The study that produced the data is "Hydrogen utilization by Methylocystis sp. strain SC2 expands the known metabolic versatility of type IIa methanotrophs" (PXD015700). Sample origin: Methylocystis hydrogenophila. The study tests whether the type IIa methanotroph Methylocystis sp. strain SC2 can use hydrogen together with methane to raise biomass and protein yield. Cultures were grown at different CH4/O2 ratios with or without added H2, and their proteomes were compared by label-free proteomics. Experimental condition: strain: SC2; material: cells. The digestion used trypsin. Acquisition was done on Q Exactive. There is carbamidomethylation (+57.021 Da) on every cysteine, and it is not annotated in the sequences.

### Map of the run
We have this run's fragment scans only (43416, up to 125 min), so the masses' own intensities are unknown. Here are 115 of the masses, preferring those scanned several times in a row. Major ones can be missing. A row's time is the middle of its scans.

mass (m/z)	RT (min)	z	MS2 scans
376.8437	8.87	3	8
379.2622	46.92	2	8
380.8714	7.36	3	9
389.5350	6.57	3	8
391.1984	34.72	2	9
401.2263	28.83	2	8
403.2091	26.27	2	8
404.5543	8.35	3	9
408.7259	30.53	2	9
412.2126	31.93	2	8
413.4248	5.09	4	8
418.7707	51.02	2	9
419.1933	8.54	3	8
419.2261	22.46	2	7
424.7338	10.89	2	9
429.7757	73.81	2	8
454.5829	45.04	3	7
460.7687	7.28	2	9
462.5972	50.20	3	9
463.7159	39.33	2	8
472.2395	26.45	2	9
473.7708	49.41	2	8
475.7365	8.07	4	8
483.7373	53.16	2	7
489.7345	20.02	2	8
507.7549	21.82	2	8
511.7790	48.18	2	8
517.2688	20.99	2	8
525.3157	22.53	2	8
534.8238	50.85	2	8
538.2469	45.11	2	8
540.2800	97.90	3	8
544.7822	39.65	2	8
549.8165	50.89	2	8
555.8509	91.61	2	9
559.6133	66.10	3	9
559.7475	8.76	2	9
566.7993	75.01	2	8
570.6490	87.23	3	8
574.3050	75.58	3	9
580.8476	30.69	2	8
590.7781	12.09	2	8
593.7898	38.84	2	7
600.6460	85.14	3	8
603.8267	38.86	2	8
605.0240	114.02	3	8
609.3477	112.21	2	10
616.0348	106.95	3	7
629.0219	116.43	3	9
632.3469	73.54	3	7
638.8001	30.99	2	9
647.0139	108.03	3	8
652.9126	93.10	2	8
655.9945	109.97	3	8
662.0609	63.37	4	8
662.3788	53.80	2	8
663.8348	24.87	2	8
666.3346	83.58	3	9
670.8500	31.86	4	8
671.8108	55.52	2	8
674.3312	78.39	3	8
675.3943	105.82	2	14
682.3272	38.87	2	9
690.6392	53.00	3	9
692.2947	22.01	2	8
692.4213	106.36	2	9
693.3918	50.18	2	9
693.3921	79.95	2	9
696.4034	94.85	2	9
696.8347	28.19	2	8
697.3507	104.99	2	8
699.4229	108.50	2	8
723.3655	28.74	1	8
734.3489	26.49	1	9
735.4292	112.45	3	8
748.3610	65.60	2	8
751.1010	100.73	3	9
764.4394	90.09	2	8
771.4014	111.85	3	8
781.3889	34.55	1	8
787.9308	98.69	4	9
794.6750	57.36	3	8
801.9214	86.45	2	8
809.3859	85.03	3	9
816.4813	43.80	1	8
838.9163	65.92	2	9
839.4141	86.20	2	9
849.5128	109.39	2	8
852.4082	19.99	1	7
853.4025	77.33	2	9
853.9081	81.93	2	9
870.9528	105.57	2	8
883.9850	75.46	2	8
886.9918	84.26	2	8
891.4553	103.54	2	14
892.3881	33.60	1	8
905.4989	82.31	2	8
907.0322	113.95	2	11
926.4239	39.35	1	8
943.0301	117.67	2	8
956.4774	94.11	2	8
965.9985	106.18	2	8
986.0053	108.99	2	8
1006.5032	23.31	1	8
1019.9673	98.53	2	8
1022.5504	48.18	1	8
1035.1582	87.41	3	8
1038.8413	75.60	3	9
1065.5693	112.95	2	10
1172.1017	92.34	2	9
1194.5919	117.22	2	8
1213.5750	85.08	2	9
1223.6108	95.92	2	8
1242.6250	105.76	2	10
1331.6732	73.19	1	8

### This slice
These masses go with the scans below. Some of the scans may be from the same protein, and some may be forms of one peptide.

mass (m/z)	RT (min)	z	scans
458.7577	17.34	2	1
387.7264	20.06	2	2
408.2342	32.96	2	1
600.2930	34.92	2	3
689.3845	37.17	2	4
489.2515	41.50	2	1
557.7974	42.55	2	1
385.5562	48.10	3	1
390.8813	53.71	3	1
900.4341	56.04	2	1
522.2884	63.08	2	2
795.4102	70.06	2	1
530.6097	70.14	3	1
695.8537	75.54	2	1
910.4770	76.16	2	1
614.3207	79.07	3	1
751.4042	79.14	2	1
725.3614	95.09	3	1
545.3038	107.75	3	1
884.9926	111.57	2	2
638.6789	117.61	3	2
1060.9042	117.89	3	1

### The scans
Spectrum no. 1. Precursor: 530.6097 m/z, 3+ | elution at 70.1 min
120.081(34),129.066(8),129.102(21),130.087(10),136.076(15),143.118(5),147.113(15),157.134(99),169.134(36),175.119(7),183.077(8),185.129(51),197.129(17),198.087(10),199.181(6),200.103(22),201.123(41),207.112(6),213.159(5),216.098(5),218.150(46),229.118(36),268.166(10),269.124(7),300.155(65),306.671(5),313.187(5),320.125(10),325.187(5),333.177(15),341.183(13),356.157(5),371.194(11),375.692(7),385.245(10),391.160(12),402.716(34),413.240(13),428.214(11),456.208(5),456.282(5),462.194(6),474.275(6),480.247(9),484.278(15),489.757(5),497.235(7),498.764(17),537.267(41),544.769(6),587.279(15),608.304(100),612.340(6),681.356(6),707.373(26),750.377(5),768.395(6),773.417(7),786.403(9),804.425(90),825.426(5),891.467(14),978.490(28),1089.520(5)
Proposed sequence: ALDIAQSSPVAGFDAK
ID confidence: confident
Lower-ranked matches: none found
Fragment matches:
ion	m/z
y1	147.113
y2	218.150
y3	333.177
y4	480.247
y5	537.267
y6	608.304
y7	707.373
y8	804.425
y8^2	402.716
y10	978.490
b2	185.129
b3	300.155
b4	413.240
b5	484.278
b6	612.340
b8	786.403
y1-18	129.102
y1-17	130.087
y2-17	201.123
y11-17	1089.520
y11-18^2	544.769
b7-18	681.356
b8-18	768.395
a2	157.134
a4	385.245
a5	456.282
internal-AG	129.066
internal-PV-28	169.134
internal-PV	197.129
internal-QS-18	198.087
internal-AQ	200.103
internal-QS	216.098
internal-LD	229.118
internal-PVA	268.166
internal-IAQ	313.187
internal-GFD	320.125
internal-PVAG	325.187
internal-SSPV	371.194
internal-AGFD	391.160
internal-DIAQ	428.214
internal-PVAGFD	587.279
immonium F	120.081

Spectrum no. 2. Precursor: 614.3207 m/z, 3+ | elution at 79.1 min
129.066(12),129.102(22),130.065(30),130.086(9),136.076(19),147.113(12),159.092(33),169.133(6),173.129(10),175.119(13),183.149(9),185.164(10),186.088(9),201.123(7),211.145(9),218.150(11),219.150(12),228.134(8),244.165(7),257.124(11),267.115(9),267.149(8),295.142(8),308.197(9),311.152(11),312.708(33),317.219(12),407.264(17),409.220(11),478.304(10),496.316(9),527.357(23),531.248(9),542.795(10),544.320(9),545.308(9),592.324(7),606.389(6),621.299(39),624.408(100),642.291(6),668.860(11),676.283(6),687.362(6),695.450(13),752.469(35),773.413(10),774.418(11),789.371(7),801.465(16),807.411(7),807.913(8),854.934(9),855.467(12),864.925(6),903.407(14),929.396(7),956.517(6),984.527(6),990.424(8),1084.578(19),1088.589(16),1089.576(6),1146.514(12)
Proposed sequence: not identified

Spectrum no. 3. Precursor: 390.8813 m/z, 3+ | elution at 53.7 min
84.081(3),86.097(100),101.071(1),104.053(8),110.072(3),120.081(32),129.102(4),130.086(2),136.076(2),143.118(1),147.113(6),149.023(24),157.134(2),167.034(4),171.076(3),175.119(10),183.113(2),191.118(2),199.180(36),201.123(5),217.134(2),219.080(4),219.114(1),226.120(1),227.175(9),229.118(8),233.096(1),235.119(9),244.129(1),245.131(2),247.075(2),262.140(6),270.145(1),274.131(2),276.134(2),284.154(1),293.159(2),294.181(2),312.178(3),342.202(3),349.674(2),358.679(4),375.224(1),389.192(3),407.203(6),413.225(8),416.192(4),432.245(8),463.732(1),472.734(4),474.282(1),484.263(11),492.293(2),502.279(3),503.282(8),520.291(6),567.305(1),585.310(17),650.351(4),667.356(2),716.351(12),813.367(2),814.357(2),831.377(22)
Proposed sequence: LLIDMTATHR
ID confidence: confident
Lower-ranked matches: none found
Fragment matches:
ion	m/z
y1	175.119
y2	312.178
y3	413.225
y4	484.263
y5	585.310
y5^2	293.159
y6	716.351
y6^2	358.679
y7	831.377
y7^2	416.192
y8^2	472.734
b2	227.175
y5-18	567.305
y5-18^2	284.154
y6-18^2	349.674
y7-18	813.367
y7-17	814.357
y8-18^2	463.732
a2	199.180
internal-ID-28	201.123
internal-DM-28	219.080
internal-ID	229.118
internal-MT	233.096
internal-DM	247.075
internal-LID	342.202
immonium L/I	86.097
immonium M	104.053
immonium H	110.072

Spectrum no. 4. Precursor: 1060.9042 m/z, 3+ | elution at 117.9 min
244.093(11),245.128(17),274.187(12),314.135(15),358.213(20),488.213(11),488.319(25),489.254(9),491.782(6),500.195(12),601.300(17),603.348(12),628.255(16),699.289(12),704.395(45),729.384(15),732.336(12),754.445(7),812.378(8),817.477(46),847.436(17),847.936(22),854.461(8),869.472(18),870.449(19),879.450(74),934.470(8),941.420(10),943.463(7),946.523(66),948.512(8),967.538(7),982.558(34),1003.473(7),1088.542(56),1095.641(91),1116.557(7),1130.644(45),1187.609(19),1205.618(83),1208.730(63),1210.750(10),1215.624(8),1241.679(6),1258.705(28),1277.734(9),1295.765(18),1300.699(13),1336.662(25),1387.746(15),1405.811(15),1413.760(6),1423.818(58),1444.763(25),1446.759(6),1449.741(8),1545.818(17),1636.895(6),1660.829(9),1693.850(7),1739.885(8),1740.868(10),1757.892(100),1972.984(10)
Proposed sequence: KLGVNLEDLLISQPDTGEQALEITDTLVR
ID confidence: probable
Lower-ranked matches: KLGVNLDELLISQPDTGEQALEITDTLVR [unlikely]
The evidence is split between these peptides.
Fragment matches (first sequence):
ion	m/z
y2	274.187
y4	488.319
y5	603.348
y6	704.395
y7	817.477
y8	946.523
y10	1130.644
y11	1258.705
y12	1387.746
y13	1444.763
y14	1545.818
y15	1660.829
y16	1757.892
y16^2	879.450
y18	1972.984
b7	754.445
b8	869.472
b9	982.558
b9^2	491.782
b10	1095.641
b11	1208.730
b12	1295.765
b13	1423.818
y11-17	1241.679
y16-18	1739.885
y16-17	1740.868
y16-18^2	870.449
y17-18^2	934.470
y22-17^2	1205.618
b12-18	1277.734
b13-18	1405.811
internal-PDT	314.135
internal-PDTGEQ	628.255

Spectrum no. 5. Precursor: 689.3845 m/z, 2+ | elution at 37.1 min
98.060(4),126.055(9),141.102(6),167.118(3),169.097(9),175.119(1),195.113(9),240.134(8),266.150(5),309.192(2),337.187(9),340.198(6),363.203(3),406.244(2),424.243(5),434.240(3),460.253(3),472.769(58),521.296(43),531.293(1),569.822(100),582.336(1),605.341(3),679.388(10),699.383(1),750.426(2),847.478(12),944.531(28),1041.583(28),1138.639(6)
Proposed sequence: no confident match

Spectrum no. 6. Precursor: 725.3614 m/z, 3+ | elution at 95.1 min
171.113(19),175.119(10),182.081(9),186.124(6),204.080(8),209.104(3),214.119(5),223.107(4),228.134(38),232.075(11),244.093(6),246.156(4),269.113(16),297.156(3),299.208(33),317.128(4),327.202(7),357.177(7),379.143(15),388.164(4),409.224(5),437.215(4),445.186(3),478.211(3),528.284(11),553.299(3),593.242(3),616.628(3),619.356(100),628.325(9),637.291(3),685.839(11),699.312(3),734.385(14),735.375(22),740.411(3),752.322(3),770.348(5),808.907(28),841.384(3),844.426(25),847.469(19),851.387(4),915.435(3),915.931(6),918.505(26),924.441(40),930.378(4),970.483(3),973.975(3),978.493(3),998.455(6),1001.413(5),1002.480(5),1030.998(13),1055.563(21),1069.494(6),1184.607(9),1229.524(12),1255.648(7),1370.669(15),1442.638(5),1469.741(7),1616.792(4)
Proposed sequence: LGGVCAFVDAEHALDPIYAR
ID confidence: confident
Lower-ranked matches: none found
Fragment matches:
ion	m/z
y1	175.119
y2	246.156
y3	409.224
y5	619.356
y6	734.385
y7	847.469
y8	918.505
y9	1055.563
y9^2	528.284
y10	1184.607
y11	1255.648
y11^2	628.325
y12	1370.669
y12^2	685.839
y13	1469.741
y13^2	735.375
y14^2	808.907
y15^2	844.426
y16^2	924.441
y17^2	973.975
y18^2	1002.480
y19^2	1030.998
b2	171.113
b3	228.134
b4	327.202
y16-18^2	915.435
y16-17^2	915.931
a4	299.208
internal-CA-28	204.080
internal-HA	209.104
internal-GGV	214.119
internal-CA	232.075
internal-GVC	317.128
internal-CAF	379.143
internal-GVCA	388.164
internal-HALD	437.215
internal-VCAF	478.211

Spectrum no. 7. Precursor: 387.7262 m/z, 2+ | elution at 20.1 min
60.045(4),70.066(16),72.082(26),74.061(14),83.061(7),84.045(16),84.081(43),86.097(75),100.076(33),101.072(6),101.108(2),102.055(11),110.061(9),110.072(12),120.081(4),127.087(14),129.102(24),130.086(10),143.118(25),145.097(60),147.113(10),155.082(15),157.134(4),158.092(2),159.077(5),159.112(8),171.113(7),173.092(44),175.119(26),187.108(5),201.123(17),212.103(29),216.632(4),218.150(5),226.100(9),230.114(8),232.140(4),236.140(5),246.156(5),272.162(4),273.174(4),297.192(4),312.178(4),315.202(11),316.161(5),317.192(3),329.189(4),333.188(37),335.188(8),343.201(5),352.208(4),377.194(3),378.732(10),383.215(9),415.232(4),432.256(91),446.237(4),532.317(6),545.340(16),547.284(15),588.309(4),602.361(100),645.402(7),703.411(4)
Proposed sequence: ATGIVSAR
ID confidence: confident
Lower-ranked matches: none found
Fragment matches:
ion	m/z
y1	175.119
y2	246.156
y3	333.188
y4	432.256
y4^2	216.632
y5	545.340
y5^2	273.174
y6	602.361
y7	703.411
y7^2	352.208
b2	173.092
b3	230.114
b4	343.201
y1-17	158.092
y3-17	316.161
y4-17	415.232
b2-18	155.082
b3-18	212.103
a2	145.097
a4	315.202
internal-GI-28	143.118
internal-TG	159.077
internal-VS-28	159.112
internal-GI	171.113
internal-VS	187.108
internal-TGI	272.162
immonium S	60.045
immonium V	72.082
immonium T	74.061
immonium L/I	86.097

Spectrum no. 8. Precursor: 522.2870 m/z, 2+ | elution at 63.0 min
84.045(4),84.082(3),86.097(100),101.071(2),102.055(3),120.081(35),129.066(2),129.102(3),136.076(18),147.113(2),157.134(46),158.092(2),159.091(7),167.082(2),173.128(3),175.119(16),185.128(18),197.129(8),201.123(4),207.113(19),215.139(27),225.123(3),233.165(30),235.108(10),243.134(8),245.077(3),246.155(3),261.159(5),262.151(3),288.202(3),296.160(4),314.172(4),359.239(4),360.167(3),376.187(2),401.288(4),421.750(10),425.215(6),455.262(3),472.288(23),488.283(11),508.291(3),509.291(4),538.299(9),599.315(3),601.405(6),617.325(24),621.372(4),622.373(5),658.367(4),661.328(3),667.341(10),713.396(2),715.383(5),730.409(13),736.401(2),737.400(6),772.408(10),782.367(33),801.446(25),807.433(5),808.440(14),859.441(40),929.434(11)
Proposed sequence: ALSGGWPLSR
ID confidence: probable
Lower-ranked matches: none found
Fragment matches:
ion	m/z
y1	175.119
y2	262.151
y4	472.288
y5	658.367
y6	715.383
y7	772.408
y8	859.441
b2	185.128
y1-17	158.092
y4-17	455.262
a2	157.134
immonium L/I	86.097
immonium W	159.091
Apparently also in the isolation window: EIALEEIAR (2+), giving b2 243.134, y2 246.155, b3 314.172, y3 359.239, y4 488.283, y5 617.325, y6 730.409, y7 801.446

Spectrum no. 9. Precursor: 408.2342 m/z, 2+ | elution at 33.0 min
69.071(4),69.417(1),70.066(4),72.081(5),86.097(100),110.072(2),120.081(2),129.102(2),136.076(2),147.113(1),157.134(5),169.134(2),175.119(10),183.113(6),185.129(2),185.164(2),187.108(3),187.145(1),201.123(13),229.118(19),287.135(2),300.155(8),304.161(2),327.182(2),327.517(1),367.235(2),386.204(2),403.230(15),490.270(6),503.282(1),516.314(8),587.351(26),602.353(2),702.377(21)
Proposed sequence: IDAIVER
ID confidence: confident
Lower-ranked matches: none found
Fragment matches:
ion	m/z
y1	175.119
y2	304.161
y3	403.230
y4	516.314
y5	587.351
y6	702.377
b2	229.118
b3	300.155
y2-17	287.135
y3-17	386.204
a2	201.123
internal-AI-28	157.134
internal-AI	185.129
immonium V	72.081
immonium L/I	86.097

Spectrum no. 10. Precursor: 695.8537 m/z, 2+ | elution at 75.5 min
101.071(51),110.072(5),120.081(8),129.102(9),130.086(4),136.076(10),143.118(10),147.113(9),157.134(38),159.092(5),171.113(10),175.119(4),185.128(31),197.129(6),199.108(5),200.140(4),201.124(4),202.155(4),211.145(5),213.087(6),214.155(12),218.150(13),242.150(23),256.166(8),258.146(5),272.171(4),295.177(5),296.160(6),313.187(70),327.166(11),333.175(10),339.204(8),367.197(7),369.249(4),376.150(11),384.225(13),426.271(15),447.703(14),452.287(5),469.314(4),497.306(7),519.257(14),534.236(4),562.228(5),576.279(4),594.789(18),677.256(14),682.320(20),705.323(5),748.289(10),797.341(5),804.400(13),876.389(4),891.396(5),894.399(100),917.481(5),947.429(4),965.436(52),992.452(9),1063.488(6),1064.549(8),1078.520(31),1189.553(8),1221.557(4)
Proposed sequence: ALQLAPDYWDAK
ID confidence: confident
Lower-ranked matches: none found
Fragment matches:
ion	m/z
y1	147.113
y2	218.150
y3	333.175
y4	519.257
y5	682.320
y6	797.341
y7	894.399
y7^2	447.703
y8	965.436
y9	1078.520
b2	185.128
b3	313.187
b4	426.271
b5	497.306
y1-18	129.102
y1-17	130.086
y2-18	200.140
y2-17	201.124
y7-18	876.389
y8-18	947.429
y10-17	1189.553
y10-18^2	594.789
b3-18	295.177
b3-17	296.160
a2	157.134
a5	469.314
internal-PD	213.087
internal-LQ-28	214.155
internal-LQ	242.150
internal-PDY	376.150
internal-PDYW	562.228
internal-PDYWD	677.256
internal-PDYWDA	748.289
immonium Q	101.071
immonium Y	136.076
immonium W	159.092

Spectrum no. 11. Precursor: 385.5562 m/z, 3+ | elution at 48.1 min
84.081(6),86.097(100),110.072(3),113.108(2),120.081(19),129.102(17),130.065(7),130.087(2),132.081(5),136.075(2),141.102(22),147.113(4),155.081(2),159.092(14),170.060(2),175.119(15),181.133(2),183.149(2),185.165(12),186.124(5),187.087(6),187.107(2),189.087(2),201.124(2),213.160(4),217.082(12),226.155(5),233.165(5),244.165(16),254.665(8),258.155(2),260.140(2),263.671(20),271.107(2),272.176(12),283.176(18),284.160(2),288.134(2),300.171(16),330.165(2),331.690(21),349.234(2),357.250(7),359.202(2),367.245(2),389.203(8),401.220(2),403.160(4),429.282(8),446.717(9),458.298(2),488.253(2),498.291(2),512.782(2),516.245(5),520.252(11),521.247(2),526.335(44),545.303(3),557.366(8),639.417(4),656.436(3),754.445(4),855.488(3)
Proposed sequence: LWTDIPGKPK
ID confidence: confident
Lower-ranked matches: none found
Fragment matches:
ion	m/z
y1	147.113
y2	244.165
y4	429.282
y5	526.335
y5^2	263.671
y6	639.417
y7	754.445
y8	855.488
b2	300.171
b3	401.220
b4	516.245
y1-18	129.102
y1-17	130.087
y2-18	226.155
y9-17^2	512.782
a2	272.176
a4	488.253
internal-PG	155.081
internal-GK	186.124
internal-TD-28	189.087
internal-TD	217.082
internal-WT-28	260.140
internal-PGK	283.176
internal-WT	288.134
internal-TDI	330.165
internal-WTD	403.160
immonium K-17	84.081
immonium L/I	86.097
immonium W	159.092

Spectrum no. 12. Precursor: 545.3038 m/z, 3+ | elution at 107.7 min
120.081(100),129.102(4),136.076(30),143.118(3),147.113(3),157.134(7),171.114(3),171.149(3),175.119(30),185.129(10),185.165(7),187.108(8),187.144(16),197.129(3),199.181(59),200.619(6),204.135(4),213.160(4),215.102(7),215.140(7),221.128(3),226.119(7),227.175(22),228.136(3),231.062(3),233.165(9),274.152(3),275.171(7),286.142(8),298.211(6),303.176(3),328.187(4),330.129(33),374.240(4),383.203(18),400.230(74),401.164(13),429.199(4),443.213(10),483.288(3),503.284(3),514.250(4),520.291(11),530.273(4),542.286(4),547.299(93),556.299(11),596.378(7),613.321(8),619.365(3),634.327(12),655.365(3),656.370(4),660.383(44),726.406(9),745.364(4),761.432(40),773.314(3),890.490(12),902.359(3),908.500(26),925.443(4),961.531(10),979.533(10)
Proposed sequence: LAIVQALYQMEVAGK
ID confidence: probable
Lower-ranked matches: none found
Fragment matches:
ion	m/z
y1	147.113
y2	204.135
y3	275.171
y4	374.240
y5	503.284
y6	634.327
y8	925.443
b2	185.129
b3	298.211
b6	596.378
y1-18	129.102
y2-17	187.108
y7-17	745.364
a2	157.134
immonium Y	136.076

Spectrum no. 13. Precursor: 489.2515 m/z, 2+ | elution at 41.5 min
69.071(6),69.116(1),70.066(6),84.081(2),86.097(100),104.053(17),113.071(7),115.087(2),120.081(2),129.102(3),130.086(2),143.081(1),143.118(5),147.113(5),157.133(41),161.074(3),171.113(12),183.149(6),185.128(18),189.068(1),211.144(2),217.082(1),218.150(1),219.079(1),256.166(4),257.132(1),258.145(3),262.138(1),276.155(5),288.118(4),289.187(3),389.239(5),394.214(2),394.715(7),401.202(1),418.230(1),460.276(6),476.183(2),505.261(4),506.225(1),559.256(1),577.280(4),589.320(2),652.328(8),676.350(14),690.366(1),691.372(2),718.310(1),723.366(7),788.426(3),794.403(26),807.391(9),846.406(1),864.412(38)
Proposed sequence: IGMSEALEK
ID confidence: confident
Lower-ranked matches: none found
Fragment matches:
ion	m/z
y1	147.113
y2	276.155
y3	389.239
y4	460.276
y5	589.320
y6	676.350
y7	807.391
y8	864.412
b2	171.113
y1-18	129.102
y1-17	130.086
y2-18	258.145
y8-18	846.406
a2	143.118
internal-GM-28	161.074
internal-GM	189.068
internal-SE	217.082
internal-MS	219.079
internal-SEA	288.118
internal-SEAL	401.202
immonium K-17	84.081
immonium L/I	86.097
immonium M	104.053
Apparently also in the isolation window: AIAAFSEAAK (2+), giving b2 185.128, y2 218.150, b3 256.166, y3 289.187, y4 418.230, y5 505.261, y6 652.328, y7 723.366, y8 794.403

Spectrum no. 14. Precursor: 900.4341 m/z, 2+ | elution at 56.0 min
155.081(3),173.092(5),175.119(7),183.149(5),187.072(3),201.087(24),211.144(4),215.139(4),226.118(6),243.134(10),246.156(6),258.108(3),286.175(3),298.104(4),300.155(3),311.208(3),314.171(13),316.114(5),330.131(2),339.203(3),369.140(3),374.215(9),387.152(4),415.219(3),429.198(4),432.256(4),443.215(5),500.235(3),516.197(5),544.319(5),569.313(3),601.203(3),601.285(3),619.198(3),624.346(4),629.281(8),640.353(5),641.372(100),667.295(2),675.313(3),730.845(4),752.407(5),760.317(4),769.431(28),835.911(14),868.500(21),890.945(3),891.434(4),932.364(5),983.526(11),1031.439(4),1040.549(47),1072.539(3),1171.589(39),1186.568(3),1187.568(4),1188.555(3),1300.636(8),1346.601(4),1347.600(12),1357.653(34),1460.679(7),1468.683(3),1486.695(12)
Proposed sequence: AEIEGEMGDVQPGLQAR
ID confidence: confident
Lower-ranked matches: none found
Fragment matches:
ion	m/z
y1	175.119
y2	246.156
y3	374.215
y5	544.319
y6	641.372
y7	769.431
y8	868.500
y9	983.526
y10	1040.549
y11	1171.589
y12	1300.636
y13	1357.653
y14	1486.695
b2	201.087
b3	314.171
b4	443.215
b5	500.235
b6	629.281
b7	760.317
b9	932.364
b10	1031.439
y6-17	624.346
y7-17	752.407
y14-18	1468.683
a2	173.092
a3	286.175
a4	415.219
a6	601.285
prec-18^2	891.434
internal-PG	155.081
internal-EG	187.072
internal-EI-28	215.139
internal-QP	226.118
internal-EI	243.134
internal-EGE-18	298.104
internal-IEG	300.155
internal-EGE	316.114
internal-EIEG	429.198

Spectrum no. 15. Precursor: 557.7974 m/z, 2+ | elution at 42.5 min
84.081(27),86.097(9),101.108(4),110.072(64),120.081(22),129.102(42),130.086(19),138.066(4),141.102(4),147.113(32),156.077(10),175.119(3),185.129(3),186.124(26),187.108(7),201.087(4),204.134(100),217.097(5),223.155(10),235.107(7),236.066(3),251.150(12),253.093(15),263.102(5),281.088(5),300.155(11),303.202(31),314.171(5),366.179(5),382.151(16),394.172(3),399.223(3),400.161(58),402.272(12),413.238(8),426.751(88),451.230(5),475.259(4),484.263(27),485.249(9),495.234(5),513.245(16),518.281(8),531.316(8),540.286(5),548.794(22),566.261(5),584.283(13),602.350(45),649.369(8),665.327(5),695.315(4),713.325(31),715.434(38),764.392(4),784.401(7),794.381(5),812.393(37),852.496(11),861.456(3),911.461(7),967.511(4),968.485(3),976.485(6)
Proposed sequence: FDHLAEVVGK
ID confidence: confident
Lower-ranked matches: none found
Fragment matches:
ion	m/z
y1	147.113
y2	204.134
y3	303.202
y4	402.272
y5	531.316
y6	602.350
y7	715.434
y8	852.496
y8^2	426.751
y9	967.511
y9^2	484.263
b2	263.102
b3	400.161
b4	513.245
b5	584.283
b6	713.325
b7	812.393
b8	911.461
b9	968.485
y1-18	129.102
y1-17	130.086
y2-18	186.124
y2-17	187.108
y9-18^2	475.259
b3-18	382.151
b4-18	495.234
b6-18	695.315
b7-18	794.381
a2	235.107
a4	485.249
a7	784.401
prec-18^2	548.794
internal-LA	185.129
internal-AE	201.087
internal-HL-28	223.155
internal-HL	251.150
internal-DH	253.093
internal-AEV	300.155
internal-LAE	314.171
internal-DHL	366.179
internal-AEVV	399.223
internal-LAEV	413.238
internal-HLAE	451.230
immonium K-17	84.081
immonium L/I	86.097
immonium K	101.108
immonium H	110.072
immonium F	120.081

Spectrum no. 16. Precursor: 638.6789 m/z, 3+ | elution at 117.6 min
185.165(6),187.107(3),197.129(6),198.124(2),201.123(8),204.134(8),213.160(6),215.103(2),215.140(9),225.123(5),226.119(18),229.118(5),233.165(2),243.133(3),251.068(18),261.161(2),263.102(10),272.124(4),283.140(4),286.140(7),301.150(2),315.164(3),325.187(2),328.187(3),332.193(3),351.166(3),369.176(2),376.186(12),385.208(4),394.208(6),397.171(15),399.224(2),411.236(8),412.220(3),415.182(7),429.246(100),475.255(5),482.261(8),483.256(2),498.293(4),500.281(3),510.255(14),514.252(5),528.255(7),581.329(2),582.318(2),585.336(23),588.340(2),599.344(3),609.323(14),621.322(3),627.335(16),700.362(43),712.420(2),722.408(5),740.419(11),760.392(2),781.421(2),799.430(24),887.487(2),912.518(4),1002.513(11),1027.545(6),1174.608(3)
Proposed sequence: ELGDIVLFDIVDGVPQGK
ID confidence: confident
Lower-ranked matches: none found
Fragment matches:
ion	m/z
y2	204.134
y3	332.193
y4	429.246
y6	585.336
y7	700.362
y8	799.430
y9	912.518
y10	1027.545
y11	1174.608
b2	243.133
b4	415.182
b6	627.335
b7	740.419
b8	887.487
b9	1002.513
y2-17	187.107
y3-17	315.164
y4-18	411.236
y4-17	412.220
y8-18	781.421
b2-18	225.123
b4-18	397.171
b5-18	510.255
b6-18	609.323
b7-18	722.408
a2	215.140
a6	599.344
a7	712.420
internal-IV-28	185.165
internal-VP	197.129
internal-PQ-28	198.124
internal-DI-28	201.123
internal-IV	213.160
internal-VD	215.103
internal-PQ	226.119
internal-DI	229.118
internal-LF-28	233.165
internal-LF	261.161
internal-FD	263.102
internal-VDG	272.124
internal-PQG	283.140
internal-LGD	286.140
internal-VPQ	325.187
internal-DIV	328.187
internal-DGVP	369.176
internal-LFD	376.186
internal-GDIV	385.208
internal-LGDI	399.224
internal-VLFD	475.255

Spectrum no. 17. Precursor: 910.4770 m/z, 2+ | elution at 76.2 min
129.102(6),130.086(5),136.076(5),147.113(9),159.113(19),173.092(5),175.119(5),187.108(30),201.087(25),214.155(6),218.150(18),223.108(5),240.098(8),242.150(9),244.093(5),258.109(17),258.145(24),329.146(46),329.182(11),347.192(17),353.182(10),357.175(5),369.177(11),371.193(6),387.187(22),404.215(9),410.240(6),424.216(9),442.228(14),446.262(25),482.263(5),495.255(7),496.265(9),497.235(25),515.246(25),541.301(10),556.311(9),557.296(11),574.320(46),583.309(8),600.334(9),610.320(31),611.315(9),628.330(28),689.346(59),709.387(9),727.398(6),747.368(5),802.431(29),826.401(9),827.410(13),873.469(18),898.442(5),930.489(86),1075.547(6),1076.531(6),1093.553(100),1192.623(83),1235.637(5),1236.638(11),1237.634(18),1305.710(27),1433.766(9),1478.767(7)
Proposed sequence: none found

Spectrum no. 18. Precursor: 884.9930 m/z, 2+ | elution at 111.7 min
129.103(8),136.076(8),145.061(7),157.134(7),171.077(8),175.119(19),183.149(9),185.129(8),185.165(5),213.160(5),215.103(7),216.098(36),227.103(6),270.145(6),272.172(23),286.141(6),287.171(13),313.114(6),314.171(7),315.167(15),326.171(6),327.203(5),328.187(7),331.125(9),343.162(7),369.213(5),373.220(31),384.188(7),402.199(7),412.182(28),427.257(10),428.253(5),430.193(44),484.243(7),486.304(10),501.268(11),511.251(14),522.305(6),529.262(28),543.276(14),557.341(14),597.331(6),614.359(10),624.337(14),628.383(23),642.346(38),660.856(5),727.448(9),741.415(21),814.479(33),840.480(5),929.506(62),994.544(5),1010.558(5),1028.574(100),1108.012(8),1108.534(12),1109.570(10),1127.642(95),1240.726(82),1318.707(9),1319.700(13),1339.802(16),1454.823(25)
Proposed sequence: SGAVDVLVVDSVAALTPR
ID confidence: confident
Lower-ranked matches: none found
Fragment matches:
ion	m/z
y1	175.119
y2	272.172
y3	373.220
y4	486.304
y5	557.341
y6	628.383
y7	727.448
y8	814.479
y9	929.506
y10	1028.574
y11	1127.642
y12	1240.726
y13	1339.802
y14	1454.823
b2	145.061
b3	216.098
b4	315.167
b5	430.193
b6	529.262
b7	642.346
b8	741.415
b9	840.480
y10-18	1010.558
b5-18	412.182
b6-18	511.251
b7-18	624.337
a4	287.171
a5	402.199
a6	501.268
internal-AL-28	157.134
internal-AL	185.129
internal-VL-28	185.165
internal-VL	213.160
internal-VD	215.103
internal-AVD	286.141
internal-VDV	314.171
internal-DVL	328.187
internal-GAVD	343.162
internal-VDVL	427.257

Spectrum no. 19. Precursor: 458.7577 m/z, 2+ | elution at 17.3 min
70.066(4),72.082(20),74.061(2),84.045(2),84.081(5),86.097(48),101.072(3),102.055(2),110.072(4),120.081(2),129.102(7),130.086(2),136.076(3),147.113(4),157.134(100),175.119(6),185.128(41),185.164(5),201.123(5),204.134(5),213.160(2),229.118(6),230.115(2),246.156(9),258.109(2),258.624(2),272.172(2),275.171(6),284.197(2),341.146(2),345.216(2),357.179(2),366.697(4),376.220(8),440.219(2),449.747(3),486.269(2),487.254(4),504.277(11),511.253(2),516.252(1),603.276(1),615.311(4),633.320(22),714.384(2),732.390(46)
Proposed sequence: ALVETLDR
ID confidence: probable
Lower-ranked matches: none found
Fragment matches:
ion	m/z
y1	175.119
y4	504.277
y5	633.320
y6	732.390
y6^2	366.697
b2	185.128
b3	284.197
y4-18	486.269
y4-17	487.254
y5-18	615.311
y6-18	714.384
a2	157.134
internal-LV-28	185.164
internal-VE-28	201.123
internal-LV	213.160
internal-VE	229.118
immonium V	72.082
immonium T	74.061
immonium E-18	84.045
immonium L/I	86.097
immonium E	102.055

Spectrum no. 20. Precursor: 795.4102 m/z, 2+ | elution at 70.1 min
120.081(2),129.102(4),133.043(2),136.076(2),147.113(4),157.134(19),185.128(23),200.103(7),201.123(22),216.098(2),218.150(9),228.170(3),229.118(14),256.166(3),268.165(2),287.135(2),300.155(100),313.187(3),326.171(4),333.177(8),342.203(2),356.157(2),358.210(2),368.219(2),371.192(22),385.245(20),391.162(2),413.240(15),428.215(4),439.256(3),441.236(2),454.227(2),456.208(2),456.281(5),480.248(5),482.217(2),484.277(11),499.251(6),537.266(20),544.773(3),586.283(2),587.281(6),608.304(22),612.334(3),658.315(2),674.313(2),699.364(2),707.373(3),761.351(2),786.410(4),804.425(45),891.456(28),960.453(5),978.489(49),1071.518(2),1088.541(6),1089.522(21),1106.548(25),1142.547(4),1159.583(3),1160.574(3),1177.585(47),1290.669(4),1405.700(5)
The same neutral mass as scan 1, at another charge and at about the same time. Recurring here: that scan's y2, y3, y4, y5, y6, y7, y8 and y10.
Proposed sequence: ALDIAQSSPVAGFDAK
ID confidence: confident
Lower-ranked matches: none found
Fragment matches:
ion	m/z
y1	147.113
y2	218.150
y3	333.177
y4	480.248
y5	537.266
y6	608.304
y7	707.373
y8	804.425
y9	891.456
y10	978.489
y11	1106.548
y12	1177.585
y13	1290.669
y14	1405.700
b2	185.128
b3	300.155
b4	413.240
b5	484.277
b6	612.334
b7	699.364
y1-18	129.102
y2-17	201.123
y11-18	1088.541
y11-17	1089.522
y11-18^2	544.773
y12-18	1159.583
a2	157.134
a4	385.245
a5	456.281
internal-AQ	200.103
internal-QS	216.098
internal-LD	229.118
internal-PVA	268.165
internal-AQS	287.135
internal-IAQ	313.187
internal-LDI	342.203
internal-SSPV	371.192
internal-AGFD	391.162
internal-DIAQ	428.215
internal-PVAGFD	587.281
immonium F	120.081

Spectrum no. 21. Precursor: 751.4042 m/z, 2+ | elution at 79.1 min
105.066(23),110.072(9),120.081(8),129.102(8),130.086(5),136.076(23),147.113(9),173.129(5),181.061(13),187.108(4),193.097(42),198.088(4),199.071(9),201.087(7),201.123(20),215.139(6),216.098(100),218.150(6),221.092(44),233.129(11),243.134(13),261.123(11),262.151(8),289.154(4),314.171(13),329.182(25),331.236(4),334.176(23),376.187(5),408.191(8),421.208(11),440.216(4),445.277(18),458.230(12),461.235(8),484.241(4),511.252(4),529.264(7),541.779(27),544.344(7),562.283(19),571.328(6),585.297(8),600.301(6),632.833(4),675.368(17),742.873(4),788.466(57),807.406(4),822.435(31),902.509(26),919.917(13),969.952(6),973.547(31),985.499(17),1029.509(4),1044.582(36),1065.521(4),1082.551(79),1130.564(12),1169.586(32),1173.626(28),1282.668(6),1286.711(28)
Proposed sequence: SQLEAANPFVNLAK
ID confidence: confident
Lower-ranked matches: none found
Fragment matches:
ion	m/z
y1	147.113
y2	218.150
y3	331.236
y4	445.277
y5	544.344
y7	788.466
y8	902.509
y9	973.547
y10	1044.582
y11	1173.626
y12	1286.711
b2	216.098
b3	329.182
b5	529.264
b6	600.301
y1-18	129.102
y1-17	130.086
y2-17	201.123
b2-18	198.088
b2-17	199.071
b4-18	440.216
b5-18	511.252
internal-EA	201.087
internal-LE-28	215.139
internal-LE	243.134
internal-LEA	314.171
internal-PFVNL	571.328
immonium F	120.081
Apparently also in the isolation window: GYLSPYFITNAEK (2+), giving b2 221.092, b3 334.176, b4 421.208, y4 461.235, y5 562.283, y6 675.368, y7 822.435, y8 985.499, y9 1082.551, y10 1169.586, y11 1282.668

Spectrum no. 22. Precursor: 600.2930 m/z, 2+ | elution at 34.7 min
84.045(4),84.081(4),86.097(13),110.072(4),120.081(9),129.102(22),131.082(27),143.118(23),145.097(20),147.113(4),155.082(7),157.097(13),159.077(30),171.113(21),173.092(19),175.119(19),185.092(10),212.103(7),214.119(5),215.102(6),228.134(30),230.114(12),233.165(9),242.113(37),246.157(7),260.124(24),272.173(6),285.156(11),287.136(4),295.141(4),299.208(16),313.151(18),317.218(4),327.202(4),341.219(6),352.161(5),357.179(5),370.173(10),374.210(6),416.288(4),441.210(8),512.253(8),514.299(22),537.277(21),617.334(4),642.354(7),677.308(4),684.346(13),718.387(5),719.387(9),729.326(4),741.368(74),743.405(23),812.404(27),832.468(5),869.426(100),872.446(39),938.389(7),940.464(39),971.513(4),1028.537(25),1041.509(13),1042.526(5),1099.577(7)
Proposed sequence: SATAGAGFYQAR
ID confidence: confident
Lower-ranked matches: none found
Fragment matches:
ion	m/z
y1	175.119
y2	246.157
y3	374.210
y4	537.277
y5	684.346
y6	741.368
y7	812.404
y8	869.426
y9	940.464
y10	1041.509
b2	159.077
b3	260.124
y10-18^2	512.253
b3-18	242.113
b4-18	313.151
b5-18	370.173
b6-18	441.210
a2	131.082
internal-AT-28	145.097
internal-AT-18	155.082
internal-AT	173.092
internal-TAG-18	212.103
internal-TAG	230.114
immonium Q-17	84.045
immonium F	120.081

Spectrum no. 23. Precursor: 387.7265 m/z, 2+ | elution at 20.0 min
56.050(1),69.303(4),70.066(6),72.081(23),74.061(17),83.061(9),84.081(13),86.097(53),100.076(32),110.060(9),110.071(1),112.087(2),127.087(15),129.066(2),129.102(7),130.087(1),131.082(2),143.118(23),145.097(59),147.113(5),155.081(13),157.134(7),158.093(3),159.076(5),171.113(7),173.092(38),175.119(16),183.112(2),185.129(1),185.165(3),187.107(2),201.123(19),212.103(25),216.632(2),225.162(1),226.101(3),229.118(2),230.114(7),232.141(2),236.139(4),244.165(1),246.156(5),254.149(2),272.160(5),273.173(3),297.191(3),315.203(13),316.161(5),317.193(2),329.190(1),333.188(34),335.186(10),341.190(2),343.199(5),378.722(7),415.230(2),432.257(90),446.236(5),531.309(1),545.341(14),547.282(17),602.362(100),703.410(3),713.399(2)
Same precursor as scan 7 and at about the same time. Shared peaks include that scan's y2, y3, y4, y4^2, y5, y5^2, y6 and y7.
Proposed sequence: ATGIVSAR
ID confidence: confident
Lower-ranked matches: none found
Fragment matches:
ion	m/z
y1	175.119
y2	246.156
y3	333.188
y4	432.257
y4^2	216.632
y5	545.341
y5^2	273.173
y6	602.362
y7	703.410
b2	173.092
b3	230.114
b4	343.199
y1-17	158.093
y3-17	316.161
y4-17	415.230
b2-18	155.081
b3-18	212.103
a2	145.097
a4	315.203
prec-18^2	378.722
internal-TG-28	131.082
internal-GI-28	143.118
internal-TG	159.076
internal-GI	171.113
internal-VS	187.107
internal-TGI-18	254.149
internal-TGI	272.160
immonium V	72.081
immonium T	74.061
immonium L/I	86.097
immonium R-17	112.087

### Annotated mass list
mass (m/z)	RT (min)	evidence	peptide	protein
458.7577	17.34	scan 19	ALVETLDR	MxaK protein (A0ABX6EHT7)
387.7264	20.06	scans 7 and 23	ATGIVSAR	Elongation factor G (A0A3G8M1I0)
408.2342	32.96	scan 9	IDAIVER	mdh
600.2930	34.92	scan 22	SATAGAGFYQAR	Elongation factor G (A0A3G8M1I0)
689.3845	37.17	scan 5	unassigned	-
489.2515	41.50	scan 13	IGMSEALEK	Elongation factor G (A0A3G8M1I0)
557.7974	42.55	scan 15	FDHLAEVVGK	Elongation factor G (A0A3G8M1I0)
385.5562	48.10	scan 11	LWTDIPGKPK	MxaK protein (A0ABX6EHT7)
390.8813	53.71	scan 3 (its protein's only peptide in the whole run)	LLIDMTATHR	Glycosyltransferase family 4 protein (A0ABX6EDG8) (rests on one peptide)
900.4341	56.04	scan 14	AEIEGEMGDVQPGLQAR	recA
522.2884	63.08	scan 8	ALSGGWPLSR	nusB
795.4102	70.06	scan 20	ALDIAQSSPVAGFDAK	mdh
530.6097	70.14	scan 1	ALDIAQSSPVAGFDAK	mdh
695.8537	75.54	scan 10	ALQLAPDYWDAK	MxaK protein (A0ABX6EHT7)
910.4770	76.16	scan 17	unassigned	-
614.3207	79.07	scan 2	unassigned	-
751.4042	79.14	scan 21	SQLEAANPFVNLAK	MxaK protein (A0ABX6EHT7)
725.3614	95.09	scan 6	LGGVCAFVDAEHALDPIYAR	recA
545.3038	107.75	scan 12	LAIVQALYQMEVAGK	nusB
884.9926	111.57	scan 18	SGAVDVLVVDSVAALTPR	recA
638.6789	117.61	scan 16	ELGDIVLFDIVDGVPQGK	mdh
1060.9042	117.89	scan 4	KLGVNLEDLLISQPDTGEQALEITDTLVR	recA

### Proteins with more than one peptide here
- Scans 1, 9, 16 and 20: 3 peptides of Malate dehydrogenase (mdh, A0ABX6EFK9, Methylocystis rosea). These scans cover residues 26-59 and 208-214 of its 320 residues.
- Scans 4, 6, 14 and 18: 4 peptides of Protein RecA (recA, A0A3G8M5B8, Methylocystis rosea). These scans cover residues 97-180 of its 357 residues.
- Scans 7, 13, 15, 22 and 23: 4 peptides of Elongation factor G (EHO51_02970, A0A3G8M1I0, Methylocystis rosea). These scans cover residues 586-594, 618-625 and 662-683 of its 699 residues.
- Scans 8 and 12: 2 peptides of Transcription antitermination protein NusB (nusB, A0ABX6EKX7, Methylocystis rosea). These scans cover residues 11-25 and 77-86 of its 150 residues.
- Scans 10, 11, 19 and 21: 4 peptides of MxaK protein (F7D13_08075, A0ABX6EHT7, Methylocystis rosea). These scans cover residues 93-100, 129-142, 148-159 and 190-199 of its 202 residues.